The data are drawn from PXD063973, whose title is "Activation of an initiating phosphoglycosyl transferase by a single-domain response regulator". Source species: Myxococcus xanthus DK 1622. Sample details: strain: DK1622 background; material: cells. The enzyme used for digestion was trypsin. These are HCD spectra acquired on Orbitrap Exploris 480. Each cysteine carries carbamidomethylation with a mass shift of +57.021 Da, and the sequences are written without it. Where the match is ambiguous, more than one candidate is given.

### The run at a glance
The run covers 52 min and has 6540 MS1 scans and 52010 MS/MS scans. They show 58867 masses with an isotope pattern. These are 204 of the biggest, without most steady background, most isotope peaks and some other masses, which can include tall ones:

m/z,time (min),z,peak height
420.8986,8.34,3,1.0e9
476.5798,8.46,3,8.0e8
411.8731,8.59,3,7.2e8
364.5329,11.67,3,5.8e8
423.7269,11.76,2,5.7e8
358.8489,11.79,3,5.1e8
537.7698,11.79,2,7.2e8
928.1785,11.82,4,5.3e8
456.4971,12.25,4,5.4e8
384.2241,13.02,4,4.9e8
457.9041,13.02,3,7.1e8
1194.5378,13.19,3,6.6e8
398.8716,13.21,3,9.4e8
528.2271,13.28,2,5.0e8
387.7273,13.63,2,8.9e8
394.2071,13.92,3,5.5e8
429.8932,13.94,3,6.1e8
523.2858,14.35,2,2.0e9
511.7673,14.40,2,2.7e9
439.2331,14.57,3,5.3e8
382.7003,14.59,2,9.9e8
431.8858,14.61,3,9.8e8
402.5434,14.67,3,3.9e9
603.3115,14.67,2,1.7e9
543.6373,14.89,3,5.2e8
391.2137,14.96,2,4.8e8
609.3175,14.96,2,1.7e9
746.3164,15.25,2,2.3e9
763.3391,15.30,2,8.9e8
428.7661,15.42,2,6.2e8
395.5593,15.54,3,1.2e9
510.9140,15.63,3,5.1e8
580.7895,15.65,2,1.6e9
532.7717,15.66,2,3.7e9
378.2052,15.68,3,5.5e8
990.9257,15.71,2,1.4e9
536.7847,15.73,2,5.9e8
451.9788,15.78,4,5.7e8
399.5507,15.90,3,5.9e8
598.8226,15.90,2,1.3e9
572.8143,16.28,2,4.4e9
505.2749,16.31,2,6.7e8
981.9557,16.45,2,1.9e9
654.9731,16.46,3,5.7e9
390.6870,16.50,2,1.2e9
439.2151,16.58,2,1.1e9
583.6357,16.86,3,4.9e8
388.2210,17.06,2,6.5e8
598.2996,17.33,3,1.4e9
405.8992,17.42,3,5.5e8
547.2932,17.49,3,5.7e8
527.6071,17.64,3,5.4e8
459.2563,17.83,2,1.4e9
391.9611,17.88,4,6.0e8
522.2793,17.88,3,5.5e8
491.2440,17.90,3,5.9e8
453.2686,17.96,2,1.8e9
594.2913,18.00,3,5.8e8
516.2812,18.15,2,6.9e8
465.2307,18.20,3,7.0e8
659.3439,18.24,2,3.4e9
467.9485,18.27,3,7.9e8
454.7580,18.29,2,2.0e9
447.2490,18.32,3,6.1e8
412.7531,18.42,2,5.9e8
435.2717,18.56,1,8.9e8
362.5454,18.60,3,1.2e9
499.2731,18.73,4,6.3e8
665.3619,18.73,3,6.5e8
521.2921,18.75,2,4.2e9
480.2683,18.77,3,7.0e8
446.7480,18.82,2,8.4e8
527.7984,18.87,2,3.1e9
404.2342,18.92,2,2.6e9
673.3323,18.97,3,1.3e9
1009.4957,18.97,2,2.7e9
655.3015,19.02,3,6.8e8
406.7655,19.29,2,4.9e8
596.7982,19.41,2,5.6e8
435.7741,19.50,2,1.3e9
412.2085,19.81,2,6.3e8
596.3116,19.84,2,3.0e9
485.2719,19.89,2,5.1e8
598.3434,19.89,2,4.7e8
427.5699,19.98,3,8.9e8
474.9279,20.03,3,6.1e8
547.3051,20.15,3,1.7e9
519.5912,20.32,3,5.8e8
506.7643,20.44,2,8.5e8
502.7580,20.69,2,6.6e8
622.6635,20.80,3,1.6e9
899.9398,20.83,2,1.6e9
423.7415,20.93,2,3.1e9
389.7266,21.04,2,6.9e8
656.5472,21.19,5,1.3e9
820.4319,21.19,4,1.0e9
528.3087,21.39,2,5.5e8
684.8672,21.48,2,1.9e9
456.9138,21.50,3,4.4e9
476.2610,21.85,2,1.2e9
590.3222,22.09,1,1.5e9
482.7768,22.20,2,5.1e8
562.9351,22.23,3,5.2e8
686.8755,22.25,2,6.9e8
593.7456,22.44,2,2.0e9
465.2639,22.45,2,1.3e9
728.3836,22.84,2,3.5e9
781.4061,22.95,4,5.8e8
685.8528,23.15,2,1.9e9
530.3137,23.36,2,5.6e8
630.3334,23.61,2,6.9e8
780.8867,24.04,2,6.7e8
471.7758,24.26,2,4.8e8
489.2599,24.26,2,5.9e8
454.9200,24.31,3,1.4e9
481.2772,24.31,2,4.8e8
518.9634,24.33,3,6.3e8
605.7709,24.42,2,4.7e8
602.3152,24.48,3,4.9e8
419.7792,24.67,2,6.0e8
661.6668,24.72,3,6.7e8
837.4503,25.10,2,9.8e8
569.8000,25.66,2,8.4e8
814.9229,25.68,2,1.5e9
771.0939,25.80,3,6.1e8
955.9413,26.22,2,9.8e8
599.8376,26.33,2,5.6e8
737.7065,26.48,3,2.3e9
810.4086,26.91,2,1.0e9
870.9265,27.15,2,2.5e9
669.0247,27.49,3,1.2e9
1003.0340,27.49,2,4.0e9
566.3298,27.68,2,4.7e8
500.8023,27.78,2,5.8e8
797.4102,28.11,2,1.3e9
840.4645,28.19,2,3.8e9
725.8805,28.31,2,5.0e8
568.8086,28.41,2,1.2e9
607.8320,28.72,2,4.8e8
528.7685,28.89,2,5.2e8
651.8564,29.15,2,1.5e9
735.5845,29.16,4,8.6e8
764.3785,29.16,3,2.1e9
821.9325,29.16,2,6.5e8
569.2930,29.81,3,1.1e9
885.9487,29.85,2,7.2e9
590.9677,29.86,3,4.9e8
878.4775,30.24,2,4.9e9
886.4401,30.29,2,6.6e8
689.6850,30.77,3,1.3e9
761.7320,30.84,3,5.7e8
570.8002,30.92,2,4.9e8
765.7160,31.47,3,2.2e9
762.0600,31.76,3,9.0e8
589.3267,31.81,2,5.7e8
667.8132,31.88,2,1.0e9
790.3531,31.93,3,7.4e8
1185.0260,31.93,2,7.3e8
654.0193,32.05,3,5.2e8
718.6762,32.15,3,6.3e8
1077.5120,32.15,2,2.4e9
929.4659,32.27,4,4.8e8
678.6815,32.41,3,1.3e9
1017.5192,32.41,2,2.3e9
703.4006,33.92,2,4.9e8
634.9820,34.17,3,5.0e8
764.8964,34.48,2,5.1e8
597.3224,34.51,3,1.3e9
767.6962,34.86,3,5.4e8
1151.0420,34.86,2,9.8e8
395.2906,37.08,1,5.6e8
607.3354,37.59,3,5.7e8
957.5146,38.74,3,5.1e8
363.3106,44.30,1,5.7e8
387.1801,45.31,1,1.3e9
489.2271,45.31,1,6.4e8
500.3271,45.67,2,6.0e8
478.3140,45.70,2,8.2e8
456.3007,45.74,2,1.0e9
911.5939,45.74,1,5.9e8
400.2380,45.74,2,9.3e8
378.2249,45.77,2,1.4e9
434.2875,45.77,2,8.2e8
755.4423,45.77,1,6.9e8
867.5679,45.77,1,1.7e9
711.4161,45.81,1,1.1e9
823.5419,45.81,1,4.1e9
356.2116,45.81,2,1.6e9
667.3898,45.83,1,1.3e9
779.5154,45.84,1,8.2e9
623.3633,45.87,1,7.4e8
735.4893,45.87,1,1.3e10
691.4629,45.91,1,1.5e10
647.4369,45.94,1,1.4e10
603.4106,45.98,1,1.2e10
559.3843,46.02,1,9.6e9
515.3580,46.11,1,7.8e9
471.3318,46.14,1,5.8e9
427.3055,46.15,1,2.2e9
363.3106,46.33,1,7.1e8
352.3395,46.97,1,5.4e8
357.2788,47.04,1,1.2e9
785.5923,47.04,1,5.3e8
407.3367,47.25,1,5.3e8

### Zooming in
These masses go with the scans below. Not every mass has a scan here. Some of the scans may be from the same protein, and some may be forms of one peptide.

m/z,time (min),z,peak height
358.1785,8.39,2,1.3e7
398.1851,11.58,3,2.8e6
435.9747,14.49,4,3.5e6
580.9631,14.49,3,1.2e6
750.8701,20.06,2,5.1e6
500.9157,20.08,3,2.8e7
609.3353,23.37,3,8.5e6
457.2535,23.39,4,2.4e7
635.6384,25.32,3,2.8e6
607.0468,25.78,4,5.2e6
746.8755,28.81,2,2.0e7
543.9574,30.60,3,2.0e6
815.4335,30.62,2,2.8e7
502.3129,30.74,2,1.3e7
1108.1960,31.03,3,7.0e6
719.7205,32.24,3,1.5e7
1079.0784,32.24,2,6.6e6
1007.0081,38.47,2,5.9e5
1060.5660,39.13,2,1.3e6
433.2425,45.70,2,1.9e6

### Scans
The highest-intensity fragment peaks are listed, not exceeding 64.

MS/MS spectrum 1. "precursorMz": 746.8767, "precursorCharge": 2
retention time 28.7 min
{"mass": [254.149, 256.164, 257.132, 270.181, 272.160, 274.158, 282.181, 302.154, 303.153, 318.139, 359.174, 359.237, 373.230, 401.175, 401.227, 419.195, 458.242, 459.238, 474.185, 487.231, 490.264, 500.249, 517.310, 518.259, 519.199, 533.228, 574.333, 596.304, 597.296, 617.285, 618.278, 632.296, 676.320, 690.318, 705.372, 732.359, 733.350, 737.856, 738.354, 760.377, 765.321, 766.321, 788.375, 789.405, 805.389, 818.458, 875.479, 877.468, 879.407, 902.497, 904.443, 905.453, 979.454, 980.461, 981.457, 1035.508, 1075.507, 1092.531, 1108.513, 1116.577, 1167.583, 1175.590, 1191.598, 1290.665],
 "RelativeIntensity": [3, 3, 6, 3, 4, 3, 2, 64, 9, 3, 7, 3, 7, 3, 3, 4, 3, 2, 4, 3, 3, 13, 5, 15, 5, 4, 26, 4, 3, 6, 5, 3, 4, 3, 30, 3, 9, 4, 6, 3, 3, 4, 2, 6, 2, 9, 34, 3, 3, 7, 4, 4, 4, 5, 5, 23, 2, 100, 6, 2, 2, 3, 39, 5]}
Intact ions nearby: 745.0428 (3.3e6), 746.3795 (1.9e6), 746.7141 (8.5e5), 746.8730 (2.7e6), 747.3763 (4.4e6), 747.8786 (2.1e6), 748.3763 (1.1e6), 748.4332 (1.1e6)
Peak assignments: 359.237 [y3 +LAR], 517.310 [y5 +SA], 574.333 [y6 +G], 705.372 [y7 +M], 818.458 [y8 +L], 875.479 [y9 +G], 1035.508 [y10 +C], 518.259 [y10(2+)], 1092.531 [y11 +G], 1191.598 [y12 +V], 596.304 [y12(2+)], 1290.665 [y13 +V], 302.154 [b3 +MAV], 401.227 [b4 +V], 458.242 [b5 +G], 618.278 [b6 +C], 788.375 [b8 +GL], 1075.507 [y11-NH3], 274.158 [a3], 373.230 [a4], 254.149 [int SAL-H2O], 256.164 [int VVG], 270.181 [int AVV], 272.160 [int SAL], 359.174 [int GLMG]
Best candidate: MAVVGCGLMGSALAR
Reliability: 99%
Protein: NADP oxidoreductase, coenzyme F420-dependent (MXAN_2154, Q1DAE6)

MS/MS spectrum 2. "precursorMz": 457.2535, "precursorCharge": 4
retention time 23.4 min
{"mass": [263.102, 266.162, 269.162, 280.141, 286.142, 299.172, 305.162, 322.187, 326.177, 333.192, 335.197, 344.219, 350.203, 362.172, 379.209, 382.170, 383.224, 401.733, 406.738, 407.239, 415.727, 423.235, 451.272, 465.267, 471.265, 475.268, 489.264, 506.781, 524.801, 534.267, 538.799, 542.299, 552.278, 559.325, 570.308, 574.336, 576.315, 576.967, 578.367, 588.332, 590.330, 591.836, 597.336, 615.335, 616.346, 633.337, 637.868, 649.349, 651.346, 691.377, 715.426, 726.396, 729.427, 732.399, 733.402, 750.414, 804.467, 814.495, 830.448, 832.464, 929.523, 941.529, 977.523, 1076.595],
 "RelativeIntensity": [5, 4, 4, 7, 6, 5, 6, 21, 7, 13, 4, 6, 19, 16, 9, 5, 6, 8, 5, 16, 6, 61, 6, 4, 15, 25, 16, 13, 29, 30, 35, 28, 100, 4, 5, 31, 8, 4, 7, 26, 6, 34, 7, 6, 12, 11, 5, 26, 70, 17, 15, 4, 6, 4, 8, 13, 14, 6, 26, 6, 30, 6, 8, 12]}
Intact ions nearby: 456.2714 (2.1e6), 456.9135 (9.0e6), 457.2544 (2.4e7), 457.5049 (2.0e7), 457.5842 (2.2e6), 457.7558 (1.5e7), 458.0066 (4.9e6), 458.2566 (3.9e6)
Peak assignments: 322.187 [y2 +FR], 423.235 [y3 +T], 552.278 [y4 +E], 651.346 [y5 +V], 326.177 [y5(2+)], 750.414 [y6 +V], 576.315 [y15(3+)], 362.172 [b3 +VFD], 726.396 [b6 +VHK], 977.523 [b9 +PGP], 489.264 [b9(2+)], 1076.595 [b10 +V], 538.799 [b10(2+)], 588.332 [b11(2+) +V], 637.868 [b12(2+) +V], 305.162 [y2-NH3], 534.267 [y4-H2O], 633.337 [y5-H2O], 732.399 [y6-H2O], 832.464 [y7-NH3], 542.299 [y10-NH3(2+)], 263.102 [int FD], 266.162 [int HK]
Best candidate: VFDVHKPGPVVVETFR
Reliability: 99%
Protein: Lipoprotein (MXAN_7333, Q1CVX7)
Apparently also in the isolation window: ADVAAHITGTVWK, charge 3, m/z 456.91; its peaks: 286.142 [b3], 333.192 [y2], 590.330 [y5], 691.377 [y6], 804.467 [y7]

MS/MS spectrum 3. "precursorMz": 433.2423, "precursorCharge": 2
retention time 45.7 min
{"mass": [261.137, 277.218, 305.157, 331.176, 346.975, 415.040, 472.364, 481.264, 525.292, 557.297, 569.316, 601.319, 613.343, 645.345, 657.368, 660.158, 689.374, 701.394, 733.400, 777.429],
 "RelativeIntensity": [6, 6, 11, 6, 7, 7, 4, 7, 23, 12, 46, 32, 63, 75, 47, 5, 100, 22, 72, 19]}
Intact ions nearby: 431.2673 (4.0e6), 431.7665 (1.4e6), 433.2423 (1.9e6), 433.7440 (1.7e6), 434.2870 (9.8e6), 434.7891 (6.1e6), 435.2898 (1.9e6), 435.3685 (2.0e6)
Peak assignments: no ion series assigned
Best candidate: no reliable match

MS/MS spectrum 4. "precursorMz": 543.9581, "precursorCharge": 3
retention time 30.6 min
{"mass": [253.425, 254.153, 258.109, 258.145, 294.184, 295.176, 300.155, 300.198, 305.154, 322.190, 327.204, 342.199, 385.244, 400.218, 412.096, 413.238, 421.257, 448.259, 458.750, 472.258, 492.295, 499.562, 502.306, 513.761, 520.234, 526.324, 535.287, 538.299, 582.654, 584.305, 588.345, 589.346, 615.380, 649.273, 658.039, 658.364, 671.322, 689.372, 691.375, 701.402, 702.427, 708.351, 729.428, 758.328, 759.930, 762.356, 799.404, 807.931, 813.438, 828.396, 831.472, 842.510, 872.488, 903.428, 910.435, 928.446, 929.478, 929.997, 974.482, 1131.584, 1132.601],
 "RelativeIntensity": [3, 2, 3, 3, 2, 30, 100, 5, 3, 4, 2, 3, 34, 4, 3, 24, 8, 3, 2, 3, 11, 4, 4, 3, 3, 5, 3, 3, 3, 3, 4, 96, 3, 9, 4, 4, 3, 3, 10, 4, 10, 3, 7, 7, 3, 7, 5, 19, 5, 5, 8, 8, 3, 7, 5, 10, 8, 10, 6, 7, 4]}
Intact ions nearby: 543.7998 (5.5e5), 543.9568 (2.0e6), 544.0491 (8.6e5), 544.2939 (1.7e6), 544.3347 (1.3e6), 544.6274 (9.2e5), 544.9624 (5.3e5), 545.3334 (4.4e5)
Peak assignments: 322.190 [y2 +FR], 421.257 [y3 +V], 492.295 [y4 +A], 589.346 [y5 +P], 295.176 [y5(2+)], 702.427 [y6 +L], 831.472 [y7 +E], 1131.584 [y10 +GDQ], 258.145 [b3 +AVS], 799.404 [b9], 928.446 [b10 +E], 538.299 [b7-H2O], 910.435 [b10-H2O]
Best candidate: AVSAGLGDQELPAVFR
Reliability: 99%
Protein: NADP oxidoreductase, coenzyme F420-dependent (MXAN_2154, Q1DAE6)

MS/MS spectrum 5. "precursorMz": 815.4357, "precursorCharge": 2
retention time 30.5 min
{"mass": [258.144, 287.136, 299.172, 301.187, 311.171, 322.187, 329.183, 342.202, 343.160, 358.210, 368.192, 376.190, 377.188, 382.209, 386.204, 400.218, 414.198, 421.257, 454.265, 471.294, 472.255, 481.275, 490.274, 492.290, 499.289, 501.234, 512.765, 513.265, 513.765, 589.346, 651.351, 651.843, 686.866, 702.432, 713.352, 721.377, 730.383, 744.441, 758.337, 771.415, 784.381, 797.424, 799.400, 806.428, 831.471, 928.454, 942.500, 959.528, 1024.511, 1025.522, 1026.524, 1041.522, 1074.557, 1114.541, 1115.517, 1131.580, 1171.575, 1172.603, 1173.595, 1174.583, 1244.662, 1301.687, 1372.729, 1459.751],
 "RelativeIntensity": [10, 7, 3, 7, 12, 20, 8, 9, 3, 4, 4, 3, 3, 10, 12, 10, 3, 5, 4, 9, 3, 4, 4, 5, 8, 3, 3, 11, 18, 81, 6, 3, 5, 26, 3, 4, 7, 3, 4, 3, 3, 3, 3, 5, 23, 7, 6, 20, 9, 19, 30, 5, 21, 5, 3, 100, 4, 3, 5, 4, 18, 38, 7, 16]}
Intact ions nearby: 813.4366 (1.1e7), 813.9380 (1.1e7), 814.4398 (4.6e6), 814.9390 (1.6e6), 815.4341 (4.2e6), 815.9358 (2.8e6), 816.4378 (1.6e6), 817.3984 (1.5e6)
Same neutral mass as scan 4, at another charge and at about the same time. The peaks in common include that scan's b9, y2, y3, y4, y5, y6, y7 and y10.
Peak assignments: 322.187 [y2 +FR], 421.257 [y3 +V], 492.290 [y4 +A], 589.346 [y5 +P], 702.432 [y6 +L], 831.471 [y7 +E], 959.528 [y8 +Q], 1074.557 [y9 +D], 1131.580 [y10 +G], 1244.662 [y11 +L], 1301.687 [y12 +G], 651.351 [y12(2+)], 1372.729 [y13 +A], 686.866 [y13(2+)], 1459.751 [y14 +S], 730.383 [y14(2+)], 258.144 [b3 +AVS], 329.183 [b4 +A], 386.204 [b5 +G], 499.289 [b6 +L], 799.400 [b9 +GDQ], 1041.522 [b11 +EL], 942.500 [y8-NH3], 1114.541 [y10-NH3], 721.377 [y14-H2O(2+)], 311.171 [b4-H2O], 368.192 [b5-H2O], 481.275 [b6-H2O], 301.187 [a4], 358.210 [a5], 471.294 [a6], 806.428 [precursor-H2O(2+)], 299.172 [int AGLG], 343.160 [int GLGD], 414.198 [int LGDQ]
Best candidate: AVSAGLGDQELPAVFR
Reliability: 99%
Protein: NADP oxidoreductase, coenzyme F420-dependent (MXAN_2154, Q1DAE6)

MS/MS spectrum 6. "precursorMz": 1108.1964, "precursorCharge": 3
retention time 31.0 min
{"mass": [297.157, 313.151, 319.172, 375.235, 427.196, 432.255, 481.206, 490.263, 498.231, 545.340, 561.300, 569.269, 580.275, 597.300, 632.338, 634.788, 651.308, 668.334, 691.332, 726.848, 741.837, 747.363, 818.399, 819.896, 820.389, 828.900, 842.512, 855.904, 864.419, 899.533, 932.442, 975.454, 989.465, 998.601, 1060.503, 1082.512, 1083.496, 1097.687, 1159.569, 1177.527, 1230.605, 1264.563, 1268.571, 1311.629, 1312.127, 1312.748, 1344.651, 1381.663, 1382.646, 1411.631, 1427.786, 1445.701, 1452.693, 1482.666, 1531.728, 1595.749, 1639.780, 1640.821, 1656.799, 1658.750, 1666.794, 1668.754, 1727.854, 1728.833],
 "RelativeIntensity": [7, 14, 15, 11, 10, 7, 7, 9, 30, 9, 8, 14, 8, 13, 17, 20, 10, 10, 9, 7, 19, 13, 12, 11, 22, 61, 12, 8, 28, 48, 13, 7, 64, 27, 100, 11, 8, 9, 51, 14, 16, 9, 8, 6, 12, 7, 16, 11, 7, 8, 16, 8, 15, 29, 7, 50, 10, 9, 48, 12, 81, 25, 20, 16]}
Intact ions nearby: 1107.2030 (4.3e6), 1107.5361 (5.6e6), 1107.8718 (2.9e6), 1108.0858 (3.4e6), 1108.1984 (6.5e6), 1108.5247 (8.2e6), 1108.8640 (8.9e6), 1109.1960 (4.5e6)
Peak assignments: 375.235 [y3 +VTR], 490.263 [y4 +D], 561.300 [y5 +A], 632.338 [y6 +A], 747.363 [y7 +D], 818.399 [y8 +A], 932.442 [y9 +N], 989.465 [y10 +G], 1060.503 [y11 +A], 1159.569 [y12 +V], 1230.605 [y13 +A], 1344.651 [y14 +N], 1445.701 [y15 +T], 1656.799 [y17 +PN], 828.900 [y17(2+)], 864.419 [y18(2+) +A], 1177.527 [b10], 1264.563 [b11 +S], 1411.631 [b12 +F], 1482.666 [b13 +A], 741.837 [b13(2+)], 1595.749 [b14 +I], 1666.794 [b15 +A], 1082.512 [b20(2+)], 1639.780 [y17-NH3], 819.896 [y17-H2O(2+)], 820.389 [y17-NH3(2+)], 855.904 [y18-NH3(2+)], 297.157 [int PAQ], 313.151 [int PNT], 427.196 [int PNTN], 498.231 [int PNTNA], 597.300 [int PNTNAV]
Best candidate: DVPAQEWDHVSFAIAPNTNAVAGNADAADVTR
Reliability: 99%
Protein: Lipoprotein (MXAN_7333, Q1CVX7)

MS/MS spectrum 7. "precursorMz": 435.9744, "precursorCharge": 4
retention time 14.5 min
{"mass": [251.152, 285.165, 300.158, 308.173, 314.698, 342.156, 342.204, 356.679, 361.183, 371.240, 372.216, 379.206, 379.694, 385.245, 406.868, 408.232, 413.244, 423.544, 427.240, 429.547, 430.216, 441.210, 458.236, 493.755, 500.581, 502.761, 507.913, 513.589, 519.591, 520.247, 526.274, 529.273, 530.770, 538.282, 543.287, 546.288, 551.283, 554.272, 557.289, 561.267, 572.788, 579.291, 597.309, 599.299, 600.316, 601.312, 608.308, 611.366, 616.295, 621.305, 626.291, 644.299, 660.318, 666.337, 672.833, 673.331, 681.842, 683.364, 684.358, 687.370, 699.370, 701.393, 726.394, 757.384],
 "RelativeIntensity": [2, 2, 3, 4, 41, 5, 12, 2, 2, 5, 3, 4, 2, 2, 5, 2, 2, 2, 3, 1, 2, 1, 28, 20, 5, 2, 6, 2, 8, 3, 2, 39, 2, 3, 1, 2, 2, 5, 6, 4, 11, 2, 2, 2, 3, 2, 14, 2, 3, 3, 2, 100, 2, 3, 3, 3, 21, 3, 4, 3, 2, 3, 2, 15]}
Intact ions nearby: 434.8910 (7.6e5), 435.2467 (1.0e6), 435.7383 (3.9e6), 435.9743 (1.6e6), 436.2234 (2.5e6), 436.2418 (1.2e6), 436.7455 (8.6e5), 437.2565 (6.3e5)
Peak assignments: 371.240 [y3 +PVR], 314.698 [y5(2+) +TR], 372.216 [y6(2+) +D], 493.755 [y9(2+) +DGA], 529.273 [y10(2+) +A], 572.788 [y11(2+) +S], 608.308 [y12(2+) +A], 681.842 [y13(2+) +F], 500.581 [y14(3+) +H], 519.591 [y15(3+) +G], 557.289 [y16(3+) +L], 379.206 [b4], 526.274 [b5 +F], 597.309 [b6 +A], 611.366 [y5-NH3], 726.394 [y6-NH3], 427.240 [y8-H2O(2+)], 599.299 [y12-H2O(2+)], 672.833 [y13-H2O(2+)], 673.331 [y13-NH3(2+)], 666.337 [b7-H2O], 308.173 [int LGH], 342.156 [int GHF]
Best candidate: ALGHFASADGADTRPVR
Reliability: 99%
Protein: Protein nucleotidyltransferase YdiU (ydiU, Q1DDZ9)
Apparently also in the isolation window: LLDAPEGR, charge 2, m/z 435.74; its peaks: 342.204 [b3], 361.183 [y3], 458.236 [y4], 644.299 [y6], 757.384 [y7]

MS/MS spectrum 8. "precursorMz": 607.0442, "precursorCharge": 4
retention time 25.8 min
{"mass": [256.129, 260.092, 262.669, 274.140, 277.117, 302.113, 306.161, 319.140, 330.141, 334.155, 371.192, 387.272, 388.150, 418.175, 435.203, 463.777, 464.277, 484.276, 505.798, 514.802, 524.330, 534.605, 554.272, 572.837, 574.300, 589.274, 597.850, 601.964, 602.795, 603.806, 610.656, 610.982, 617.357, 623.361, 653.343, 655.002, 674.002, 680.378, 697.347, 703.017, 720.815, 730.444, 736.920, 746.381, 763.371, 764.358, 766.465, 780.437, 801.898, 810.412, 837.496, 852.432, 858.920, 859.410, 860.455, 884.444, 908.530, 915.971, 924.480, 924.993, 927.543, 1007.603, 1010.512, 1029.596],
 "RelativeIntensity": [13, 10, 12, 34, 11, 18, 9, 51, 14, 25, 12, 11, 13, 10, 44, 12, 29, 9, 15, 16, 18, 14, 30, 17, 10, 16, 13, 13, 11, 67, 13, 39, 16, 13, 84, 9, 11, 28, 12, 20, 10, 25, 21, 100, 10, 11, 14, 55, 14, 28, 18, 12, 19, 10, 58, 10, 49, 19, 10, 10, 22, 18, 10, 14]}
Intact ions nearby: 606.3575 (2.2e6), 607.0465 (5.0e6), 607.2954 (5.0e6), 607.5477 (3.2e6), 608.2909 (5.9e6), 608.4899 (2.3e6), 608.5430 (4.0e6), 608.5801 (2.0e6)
Peak assignments: 387.272 [y3 +IVR], 524.330 [y4 +H], 262.669 [y4(2+)], 766.465 [y6 +IE], 837.496 [y7 +A], 908.530 [y8 +A], 1007.603 [y9 +V], 572.837 [y10(2+) +H], 623.361 [y11(2+) +T], 680.378 [y12(2+) +N], 736.920 [y13(2+) +L], 780.437 [y14(2+) +S], 860.455 [y15(2+) +C], 924.480 [y16(2+) +Q], 655.002 [y17(3+) +D], 1010.512 [y18(2+) +G], 674.002 [y18(3+)], 703.017 [y19(3+) +S], 319.140 [b3 +NGF], 915.971 [y16-NH3(2+)], 302.113 [b3-NH3], 602.795 [precursor-NH3(4+)]
Best candidate: NGFSGDQCSLNTHVAAIEHIVR
Reliability: 90%
Protein: NADP oxidoreductase, coenzyme F420-dependent (MXAN_2154, Q1DAE6)

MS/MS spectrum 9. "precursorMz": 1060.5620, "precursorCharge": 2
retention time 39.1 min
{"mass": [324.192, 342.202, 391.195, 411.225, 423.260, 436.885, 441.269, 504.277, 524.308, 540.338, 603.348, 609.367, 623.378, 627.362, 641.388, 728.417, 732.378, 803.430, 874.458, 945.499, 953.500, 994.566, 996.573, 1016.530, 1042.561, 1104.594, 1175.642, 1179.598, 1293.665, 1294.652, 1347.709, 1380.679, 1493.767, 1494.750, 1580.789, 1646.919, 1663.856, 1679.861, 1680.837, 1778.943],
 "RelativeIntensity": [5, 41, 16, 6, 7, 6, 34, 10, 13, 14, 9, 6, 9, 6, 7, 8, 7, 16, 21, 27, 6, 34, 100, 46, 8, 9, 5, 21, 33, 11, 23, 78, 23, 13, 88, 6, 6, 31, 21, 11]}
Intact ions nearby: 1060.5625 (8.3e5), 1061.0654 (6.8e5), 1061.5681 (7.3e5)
Peak assignments: 391.195 [y3 +SER], 504.277 [y4 +L], 603.348 [y5 +V], 732.378 [y6 +E], 803.430 [y7 +A], 874.458 [y8 +A], 945.499 [y9 +A], 1016.530 [y10 +A], 1179.598 [y11 +Y], 1380.679 [y13 +SN], 1493.767 [y14 +L], 1580.789 [y15 +S], 1679.861 [y16 +V], 1778.943 [y17 +V], 342.202 [b3 +ELV], 441.269 [b4 +V], 540.338 [b5 +V], 627.362 [b6 +S], 1104.594 [b10], 1175.642 [b11 +A], 324.192 [b3-H2O], 423.260 [b4-H2O], 609.367 [b6-H2O]
Best candidate: ELVVVSLSNYAAAAEVLSER
Reliability: 99%
Protein: NADP oxidoreductase, coenzyme F420-dependent (MXAN_2154, Q1DAE6)

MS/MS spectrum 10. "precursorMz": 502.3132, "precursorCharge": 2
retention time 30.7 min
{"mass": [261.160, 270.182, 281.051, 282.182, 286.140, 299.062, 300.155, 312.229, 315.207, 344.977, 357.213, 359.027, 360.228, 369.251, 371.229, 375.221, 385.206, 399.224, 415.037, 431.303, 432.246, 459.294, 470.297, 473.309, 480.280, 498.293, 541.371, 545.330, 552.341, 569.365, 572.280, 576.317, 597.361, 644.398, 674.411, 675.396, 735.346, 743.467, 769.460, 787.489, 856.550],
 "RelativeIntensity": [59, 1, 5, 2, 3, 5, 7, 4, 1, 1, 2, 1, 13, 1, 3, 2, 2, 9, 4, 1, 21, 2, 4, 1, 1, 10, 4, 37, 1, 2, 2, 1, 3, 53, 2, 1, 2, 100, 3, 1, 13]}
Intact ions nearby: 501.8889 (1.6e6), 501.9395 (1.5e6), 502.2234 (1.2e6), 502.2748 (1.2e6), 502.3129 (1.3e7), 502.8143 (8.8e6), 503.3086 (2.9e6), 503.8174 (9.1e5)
Peak assignments: 375.221 [y3 +EVK], 432.246 [y4 +G], 545.330 [y5 +L], 644.398 [y6 +V], 743.467 [y7 +V], 856.550 [y8 +L], 261.160 [b2 +FL], 360.228 [b3 +V], 459.294 [b4 +V], 357.213 [y3-H2O], 431.303 [a4], 270.182 [int VLG], 286.140 [int GEV], 300.155 [int LGE], 312.229 [int LVV], 369.251 [int VVLG], 399.224 [int VLGE]
Best candidate: FLVVLGEVK
Reliability: 99%
Protein: Lipoprotein (MXAN_7333, Q1CVX7)

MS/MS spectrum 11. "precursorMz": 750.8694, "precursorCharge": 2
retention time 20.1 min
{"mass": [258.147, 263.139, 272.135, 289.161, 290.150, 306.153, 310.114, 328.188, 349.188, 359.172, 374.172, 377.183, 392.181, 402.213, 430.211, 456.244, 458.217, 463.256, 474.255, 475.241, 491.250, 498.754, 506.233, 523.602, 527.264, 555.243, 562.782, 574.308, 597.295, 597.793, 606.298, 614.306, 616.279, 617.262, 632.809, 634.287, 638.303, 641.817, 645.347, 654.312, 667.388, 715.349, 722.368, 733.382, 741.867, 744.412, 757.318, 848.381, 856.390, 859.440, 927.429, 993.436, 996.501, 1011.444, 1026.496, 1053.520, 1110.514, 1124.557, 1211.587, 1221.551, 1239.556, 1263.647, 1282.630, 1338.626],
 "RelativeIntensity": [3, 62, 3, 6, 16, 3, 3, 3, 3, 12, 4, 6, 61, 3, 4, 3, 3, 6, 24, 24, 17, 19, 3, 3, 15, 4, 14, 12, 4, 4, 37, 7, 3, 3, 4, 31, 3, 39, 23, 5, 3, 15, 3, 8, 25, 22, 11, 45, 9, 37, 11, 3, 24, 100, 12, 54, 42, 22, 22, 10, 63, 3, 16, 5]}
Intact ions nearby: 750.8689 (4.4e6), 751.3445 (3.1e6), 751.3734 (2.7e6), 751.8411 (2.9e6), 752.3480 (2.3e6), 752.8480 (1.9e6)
Peak assignments: 289.161 [y2 +NR], 475.241 [y3 +W], 574.308 [y4 +V], 645.347 [y5 +A], 744.412 [y6 +V], 859.440 [y7 +D], 996.501 [y8 +H], 498.754 [y8(2+)], 1053.520 [y9 +G], 527.264 [y9(2+)], 1124.557 [y10 +A], 562.782 [y10(2+)], 1211.587 [y11 +S], 606.298 [y11(2+)], 1282.630 [y12 +A], 641.817 [y12(2+)], 715.349 [y13(2+) +F], 290.150 [b3 +AFA], 377.183 [b4 +S], 757.318 [b8], 856.390 [b9 +V], 927.429 [b10 +A], 1026.496 [b11 +V], 458.217 [y3-NH3], 597.295 [y11-H2O(2+)], 632.809 [y12-H2O(2+)], 272.135 [b3-H2O], 359.172 [b4-H2O], 430.211 [b5-H2O], 349.188 [a4], 741.867 [precursor-H2O(2+)], 310.114 [int GHD], 597.793 [y11-H2O(2+) iso1]
Best candidate: AFASAGHDVAVWNR
Reliability: 99%
Protein: NADP oxidoreductase, coenzyme F420-dependent (MXAN_2154, Q1DAE6)

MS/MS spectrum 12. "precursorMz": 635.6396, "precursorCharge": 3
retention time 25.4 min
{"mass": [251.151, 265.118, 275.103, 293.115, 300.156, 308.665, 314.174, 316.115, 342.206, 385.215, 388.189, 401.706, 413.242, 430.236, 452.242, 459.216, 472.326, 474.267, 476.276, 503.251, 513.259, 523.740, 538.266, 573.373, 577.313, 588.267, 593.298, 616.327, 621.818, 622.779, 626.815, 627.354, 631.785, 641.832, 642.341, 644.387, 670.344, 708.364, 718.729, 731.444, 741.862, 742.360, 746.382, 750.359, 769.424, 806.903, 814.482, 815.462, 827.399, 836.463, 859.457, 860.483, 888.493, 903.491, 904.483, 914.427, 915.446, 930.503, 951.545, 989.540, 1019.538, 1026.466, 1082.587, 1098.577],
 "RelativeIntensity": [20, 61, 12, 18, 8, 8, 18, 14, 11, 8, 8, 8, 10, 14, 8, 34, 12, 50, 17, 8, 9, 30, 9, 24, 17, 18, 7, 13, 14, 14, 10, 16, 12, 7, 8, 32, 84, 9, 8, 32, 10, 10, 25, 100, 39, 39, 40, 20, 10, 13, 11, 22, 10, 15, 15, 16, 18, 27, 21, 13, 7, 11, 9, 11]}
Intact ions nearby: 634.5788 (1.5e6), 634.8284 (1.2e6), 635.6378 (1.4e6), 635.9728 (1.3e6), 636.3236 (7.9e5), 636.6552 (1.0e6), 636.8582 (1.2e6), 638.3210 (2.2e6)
Peak assignments: 474.267 [y4], 814.482 [y8], 951.545 [y9 +H], 476.276 [y9(2+)], 1082.587 [y10 +M], 577.313 [y11(2+) +A], 641.832 [y12(2+) +E], 670.344 [y13(2+) +G], 750.359 [y14(2+) +C], 806.903 [y15(2+) +L], 293.115 [b2 +EY], 627.354 [y6-NH3], 314.174 [y6-NH3(2+)], 275.103 [b2-H2O], 388.189 [b3-H2O], 265.118 [a2], 300.156 [int PTT], 413.242 [int IPTT]
Best candidate: EYLCGEAMHGLGIPTTR
Reliability: 99%
Protein: Protein nucleotidyltransferase YdiU (ydiU, Q1DDZ9)
Apparently also in the isolation window: HILHDWDEESATAILR, charge 3, m/z 635.99; its peaks: 251.151 [b2], 472.326 [y4], 573.373 [y5], 731.444 [y7], 860.483 [y8]

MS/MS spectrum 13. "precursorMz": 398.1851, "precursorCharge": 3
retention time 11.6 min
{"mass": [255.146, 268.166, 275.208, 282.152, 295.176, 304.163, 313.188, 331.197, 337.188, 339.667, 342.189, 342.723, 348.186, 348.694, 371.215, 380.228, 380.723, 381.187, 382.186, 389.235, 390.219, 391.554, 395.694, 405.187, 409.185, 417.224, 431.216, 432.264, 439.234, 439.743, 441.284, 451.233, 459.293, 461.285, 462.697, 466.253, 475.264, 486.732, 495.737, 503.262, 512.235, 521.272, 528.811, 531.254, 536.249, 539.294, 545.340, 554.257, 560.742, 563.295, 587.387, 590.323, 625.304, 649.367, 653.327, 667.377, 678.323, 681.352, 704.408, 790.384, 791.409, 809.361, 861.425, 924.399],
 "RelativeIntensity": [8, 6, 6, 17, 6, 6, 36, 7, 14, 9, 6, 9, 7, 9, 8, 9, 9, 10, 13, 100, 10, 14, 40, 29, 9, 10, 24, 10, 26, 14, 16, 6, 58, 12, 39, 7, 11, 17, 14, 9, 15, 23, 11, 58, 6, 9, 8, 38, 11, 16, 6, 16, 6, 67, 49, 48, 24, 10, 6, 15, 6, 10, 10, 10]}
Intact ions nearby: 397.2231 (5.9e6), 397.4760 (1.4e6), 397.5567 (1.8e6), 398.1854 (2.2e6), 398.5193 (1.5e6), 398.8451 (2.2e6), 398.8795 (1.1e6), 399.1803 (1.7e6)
Peak assignments: 439.234 [y3 +YTR], 554.257 [y4 +D], 653.327 [y5 +V], 790.384 [y6 +H], 395.694 [y6(2+)], 861.425 [y7 +A], 431.216 [y7(2+)], 495.737 [y8(2+) +E], 531.254 [y9(2+) +A], 536.249 [y4-H2O], 486.732 [y8-H2O(2+)], 409.185 [int AEAH]
Best candidate: MAEAHVDYTR
Reliability: 99%
Protein: Protein nucleotidyltransferase YdiU (ydiU, Q1DDZ9)
Apparently also in the isolation window: GNVDMDMKER, charge 3, m/z 398.85; its peaks: 304.163 [y2], 563.295 [y4], 678.323 [y5], 809.361 [y6], 924.399 [y7]

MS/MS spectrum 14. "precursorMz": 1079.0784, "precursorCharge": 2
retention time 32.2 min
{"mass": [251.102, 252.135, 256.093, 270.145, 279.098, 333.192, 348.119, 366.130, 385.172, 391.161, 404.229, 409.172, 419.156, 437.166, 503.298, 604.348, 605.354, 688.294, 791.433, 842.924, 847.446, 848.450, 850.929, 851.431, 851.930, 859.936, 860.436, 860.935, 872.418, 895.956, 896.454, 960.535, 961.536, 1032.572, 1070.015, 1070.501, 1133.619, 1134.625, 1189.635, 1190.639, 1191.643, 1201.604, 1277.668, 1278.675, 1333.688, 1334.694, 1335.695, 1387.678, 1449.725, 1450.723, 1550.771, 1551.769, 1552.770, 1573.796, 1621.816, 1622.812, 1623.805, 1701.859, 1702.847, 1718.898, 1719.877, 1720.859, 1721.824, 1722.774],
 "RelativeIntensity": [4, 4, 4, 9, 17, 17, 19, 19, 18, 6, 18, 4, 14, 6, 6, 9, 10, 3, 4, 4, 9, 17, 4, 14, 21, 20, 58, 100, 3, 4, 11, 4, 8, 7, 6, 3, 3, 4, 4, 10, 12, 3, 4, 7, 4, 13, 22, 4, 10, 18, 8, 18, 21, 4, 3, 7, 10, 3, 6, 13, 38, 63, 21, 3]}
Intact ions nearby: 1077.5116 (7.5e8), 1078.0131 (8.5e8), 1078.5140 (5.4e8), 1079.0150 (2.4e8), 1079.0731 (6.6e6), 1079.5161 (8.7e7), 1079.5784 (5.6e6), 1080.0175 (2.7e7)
Peak assignments: 1201.604 [y12], 1573.796 [y16]
Best candidate: GVAAALTGTTLVQLTSGSPADAR
Reliability: 60%
Competing matches: M(ox)VHRLAPTPEAARAIVDHR selected as M+1 (10%)
More than one sequence is compatible with the scan.
Protein: NADP oxidoreductase, coenzyme F420-dependent (MXAN_2154, Q1DAE6), if the peptide is right
Apparently also in the isolation window: YDSAPATDGSGTALGWTVAWK, charge 2, m/z 1077.51; its peaks: 279.098 [b2], 333.192 [y2], 366.130 [b3], 404.229 [y3], 437.166 [b4], 503.298 [y4], 604.348 [y5], 847.446 [y7], 960.535 [y8], 1189.635 [y11], 1333.688 [y13]

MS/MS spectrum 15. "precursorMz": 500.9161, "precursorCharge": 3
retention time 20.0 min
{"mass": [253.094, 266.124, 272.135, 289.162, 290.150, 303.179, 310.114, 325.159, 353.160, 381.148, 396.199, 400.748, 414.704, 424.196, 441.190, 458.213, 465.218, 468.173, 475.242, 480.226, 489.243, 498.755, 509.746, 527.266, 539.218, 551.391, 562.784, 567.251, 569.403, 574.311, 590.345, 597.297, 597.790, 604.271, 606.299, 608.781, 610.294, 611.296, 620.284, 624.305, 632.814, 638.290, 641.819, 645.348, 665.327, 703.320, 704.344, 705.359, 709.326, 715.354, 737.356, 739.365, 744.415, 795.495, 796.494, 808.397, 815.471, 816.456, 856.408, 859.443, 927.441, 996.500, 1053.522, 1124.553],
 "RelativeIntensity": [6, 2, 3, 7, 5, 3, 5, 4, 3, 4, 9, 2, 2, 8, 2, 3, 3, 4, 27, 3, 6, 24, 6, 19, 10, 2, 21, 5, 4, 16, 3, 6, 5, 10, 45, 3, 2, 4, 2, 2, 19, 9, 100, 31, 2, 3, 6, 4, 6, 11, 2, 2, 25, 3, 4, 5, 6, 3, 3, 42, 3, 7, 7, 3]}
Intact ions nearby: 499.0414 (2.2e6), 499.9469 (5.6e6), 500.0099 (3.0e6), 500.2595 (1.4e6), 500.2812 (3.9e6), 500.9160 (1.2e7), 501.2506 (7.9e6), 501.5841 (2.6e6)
Same neutral mass as scan 11, at another charge and at about the same time. The peaks in common include scan 11's y8(2+), y9, y9(2+), y10, y10(2+), y11(2+), y12(2+) and y13(2+).
Peak assignments: 289.162 [y2 +NR], 475.242 [y3 +W], 574.311 [y4 +V], 645.348 [y5 +A], 744.415 [y6 +V], 859.443 [y7 +D], 996.500 [y8 +H], 498.755 [y8(2+)], 1053.522 [y9 +G], 527.266 [y9(2+)], 1124.553 [y10 +A], 562.784 [y10(2+)], 606.299 [y11(2+) +S], 641.819 [y12(2+) +A], 715.354 [y13(2+) +F], 290.150 [b3 +AFA], 927.441 [b10], 458.213 [y3-NH3], 597.297 [y11-H2O(2+)], 632.814 [y12-H2O(2+)], 597.790 [b12-H2O(2+)], 253.094 [int HD], 266.124 [int AGH], 310.114 [int GHD], 353.160 [int SAGH]
Best candidate: AFASAGHDVAVWNR
Reliability: 99%
Protein: NADP oxidoreductase, coenzyme F420-dependent (MXAN_2154, Q1DAE6)

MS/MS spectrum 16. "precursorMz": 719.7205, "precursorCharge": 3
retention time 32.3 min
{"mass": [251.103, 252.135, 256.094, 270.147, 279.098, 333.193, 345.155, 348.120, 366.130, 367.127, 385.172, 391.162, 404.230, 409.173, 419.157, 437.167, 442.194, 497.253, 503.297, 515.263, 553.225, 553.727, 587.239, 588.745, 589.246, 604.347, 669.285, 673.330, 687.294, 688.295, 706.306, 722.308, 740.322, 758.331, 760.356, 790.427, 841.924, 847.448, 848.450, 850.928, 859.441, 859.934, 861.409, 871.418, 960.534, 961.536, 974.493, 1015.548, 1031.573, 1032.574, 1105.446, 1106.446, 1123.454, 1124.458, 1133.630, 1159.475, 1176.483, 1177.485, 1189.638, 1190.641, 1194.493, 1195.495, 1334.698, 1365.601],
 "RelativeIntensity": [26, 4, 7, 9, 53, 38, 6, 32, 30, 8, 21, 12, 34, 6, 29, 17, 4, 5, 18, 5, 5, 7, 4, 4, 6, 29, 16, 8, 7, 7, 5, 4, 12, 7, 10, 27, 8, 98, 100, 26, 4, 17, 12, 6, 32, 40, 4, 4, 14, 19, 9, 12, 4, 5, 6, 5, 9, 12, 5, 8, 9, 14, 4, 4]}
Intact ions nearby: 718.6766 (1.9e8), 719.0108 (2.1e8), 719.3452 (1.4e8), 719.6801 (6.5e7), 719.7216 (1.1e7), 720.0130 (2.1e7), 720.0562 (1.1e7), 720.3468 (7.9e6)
Peak assignments: 673.330 [y7], 760.356 [y8 +S], 861.409 [y9 +T], 974.493 [y10 +L]
Best candidate: GVAAALTGTTLVQLTSGSPADAR
Reliability: 60%
Protein: NADP oxidoreductase, coenzyme F420-dependent (MXAN_2154, Q1DAE6), if the peptide is right
Apparently also in the isolation window: YDSAPATDGSGTALGWTVAWK, charge 3, m/z 718.68; its peaks: 279.098 [b2], 333.193 [y2], 366.130 [b3], 404.230 [y3], 437.167 [b4], 503.297 [y4], 604.347 [y5], 706.306 [b7], 790.427 [y6], 847.448 [y7], 960.534 [y8], 1031.573 [y9], 1123.454 [b12], 1189.638 [y11], 1194.493 [b13]

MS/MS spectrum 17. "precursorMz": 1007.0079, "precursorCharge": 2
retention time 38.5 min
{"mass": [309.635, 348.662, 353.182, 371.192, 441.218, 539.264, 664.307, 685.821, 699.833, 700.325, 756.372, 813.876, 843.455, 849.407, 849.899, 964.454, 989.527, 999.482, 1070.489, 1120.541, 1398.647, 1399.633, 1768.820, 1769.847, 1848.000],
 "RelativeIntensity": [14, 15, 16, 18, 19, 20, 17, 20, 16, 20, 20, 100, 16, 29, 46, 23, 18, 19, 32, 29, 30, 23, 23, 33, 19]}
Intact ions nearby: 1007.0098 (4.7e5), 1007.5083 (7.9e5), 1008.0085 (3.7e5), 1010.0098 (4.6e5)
Peak assignments: 371.192 [b4], 756.372 [b7 +WAQ], 964.454 [b9 +AH], 1120.541 [b11 +GV], 1398.647 [b13 +DY], 699.833 [b13(2+)], 813.876 [b15(2+) +LD], 849.407 [b16(2+) +A], 1768.820 [b17 +A], 353.182 [b4-H2O], 539.264 [b5-H2O]
Best candidate: EGLAWAQAHGVDYLDAAIL
Reliability: 90%
Protein: NADP oxidoreductase, coenzyme F420-dependent (MXAN_2154, Q1DAE6)

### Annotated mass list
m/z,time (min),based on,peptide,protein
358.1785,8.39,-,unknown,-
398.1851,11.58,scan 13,MAEAHVDYTR,ydiU
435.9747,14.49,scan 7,ALGHFASADGADTRPVR,ydiU
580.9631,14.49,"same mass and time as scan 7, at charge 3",ALGHFASADGADTRPVR,ydiU
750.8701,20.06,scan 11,AFASAGHDVAVWNR,"NADP oxidoreductase, coenzyme F420-dependent (Q1DAE6)"
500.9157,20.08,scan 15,AFASAGHDVAVWNR,"NADP oxidoreductase, coenzyme F420-dependent (Q1DAE6)"
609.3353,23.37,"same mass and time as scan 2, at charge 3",VFDVHKPGPVVVETFR,Lipoprotein (Q1CVX7)
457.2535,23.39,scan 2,VFDVHKPGPVVVETFR,Lipoprotein (Q1CVX7)
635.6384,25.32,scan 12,EYLCGEAMHGLGIPTTR,ydiU
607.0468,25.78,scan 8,NGFSGDQCSLNTHVAAIEHIVR,"NADP oxidoreductase, coenzyme F420-dependent (Q1DAE6)"
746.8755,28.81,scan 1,MAVVGCGLMGSALAR,"NADP oxidoreductase, coenzyme F420-dependent (Q1DAE6)"
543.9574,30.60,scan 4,AVSAGLGDQELPAVFR,"NADP oxidoreductase, coenzyme F420-dependent (Q1DAE6)"
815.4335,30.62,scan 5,AVSAGLGDQELPAVFR,"NADP oxidoreductase, coenzyme F420-dependent (Q1DAE6)"
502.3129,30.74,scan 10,FLVVLGEVK,Lipoprotein (Q1CVX7)
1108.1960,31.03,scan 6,DVPAQEWDHVSFAIAPNTNAVAGNADAADVTR,Lipoprotein (Q1CVX7)
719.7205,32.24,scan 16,GVAAALTGTTLVQLTSGSPADAR (uncertain),"NADP oxidoreductase, coenzyme F420-dependent (Q1DAE6), if the peptide is right"
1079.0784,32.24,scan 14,GVAAALTGTTLVQLTSGSPADAR (uncertain),"NADP oxidoreductase, coenzyme F420-dependent (Q1DAE6), if the peptide is right"
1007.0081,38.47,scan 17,EGLAWAQAHGVDYLDAAIL,"NADP oxidoreductase, coenzyme F420-dependent (Q1DAE6)"
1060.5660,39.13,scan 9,ELVVVSLSNYAAAAEVLSER,"NADP oxidoreductase, coenzyme F420-dependent (Q1DAE6)"
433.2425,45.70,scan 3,unknown,-

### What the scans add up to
- Scans 1, 4, 5, 8, 9, 11, 15 and 17: 6 peptides of NADP oxidoreductase, coenzyme F420-dependent (MXAN_2154, Q1DAE6). These scans cover residues 11-39, 65-84, 108-126, 232-253 and 275-290 of its 295 residues. Scans 14 and 16 may belong here too.
- Scans 2, 6 and 10: 3 peptides of Lipoprotein (MXAN_7333, Q1CVX7). These scans cover residues 65-73 and 89-136 of its 286 residues.
- Scans 7, 12 and 13: 3 peptides of Protein nucleotidyltransferase YdiU (ydiU, Q1DDZ9). These scans cover residues 136-152, 359-368 and 372-388 of its 488 residues.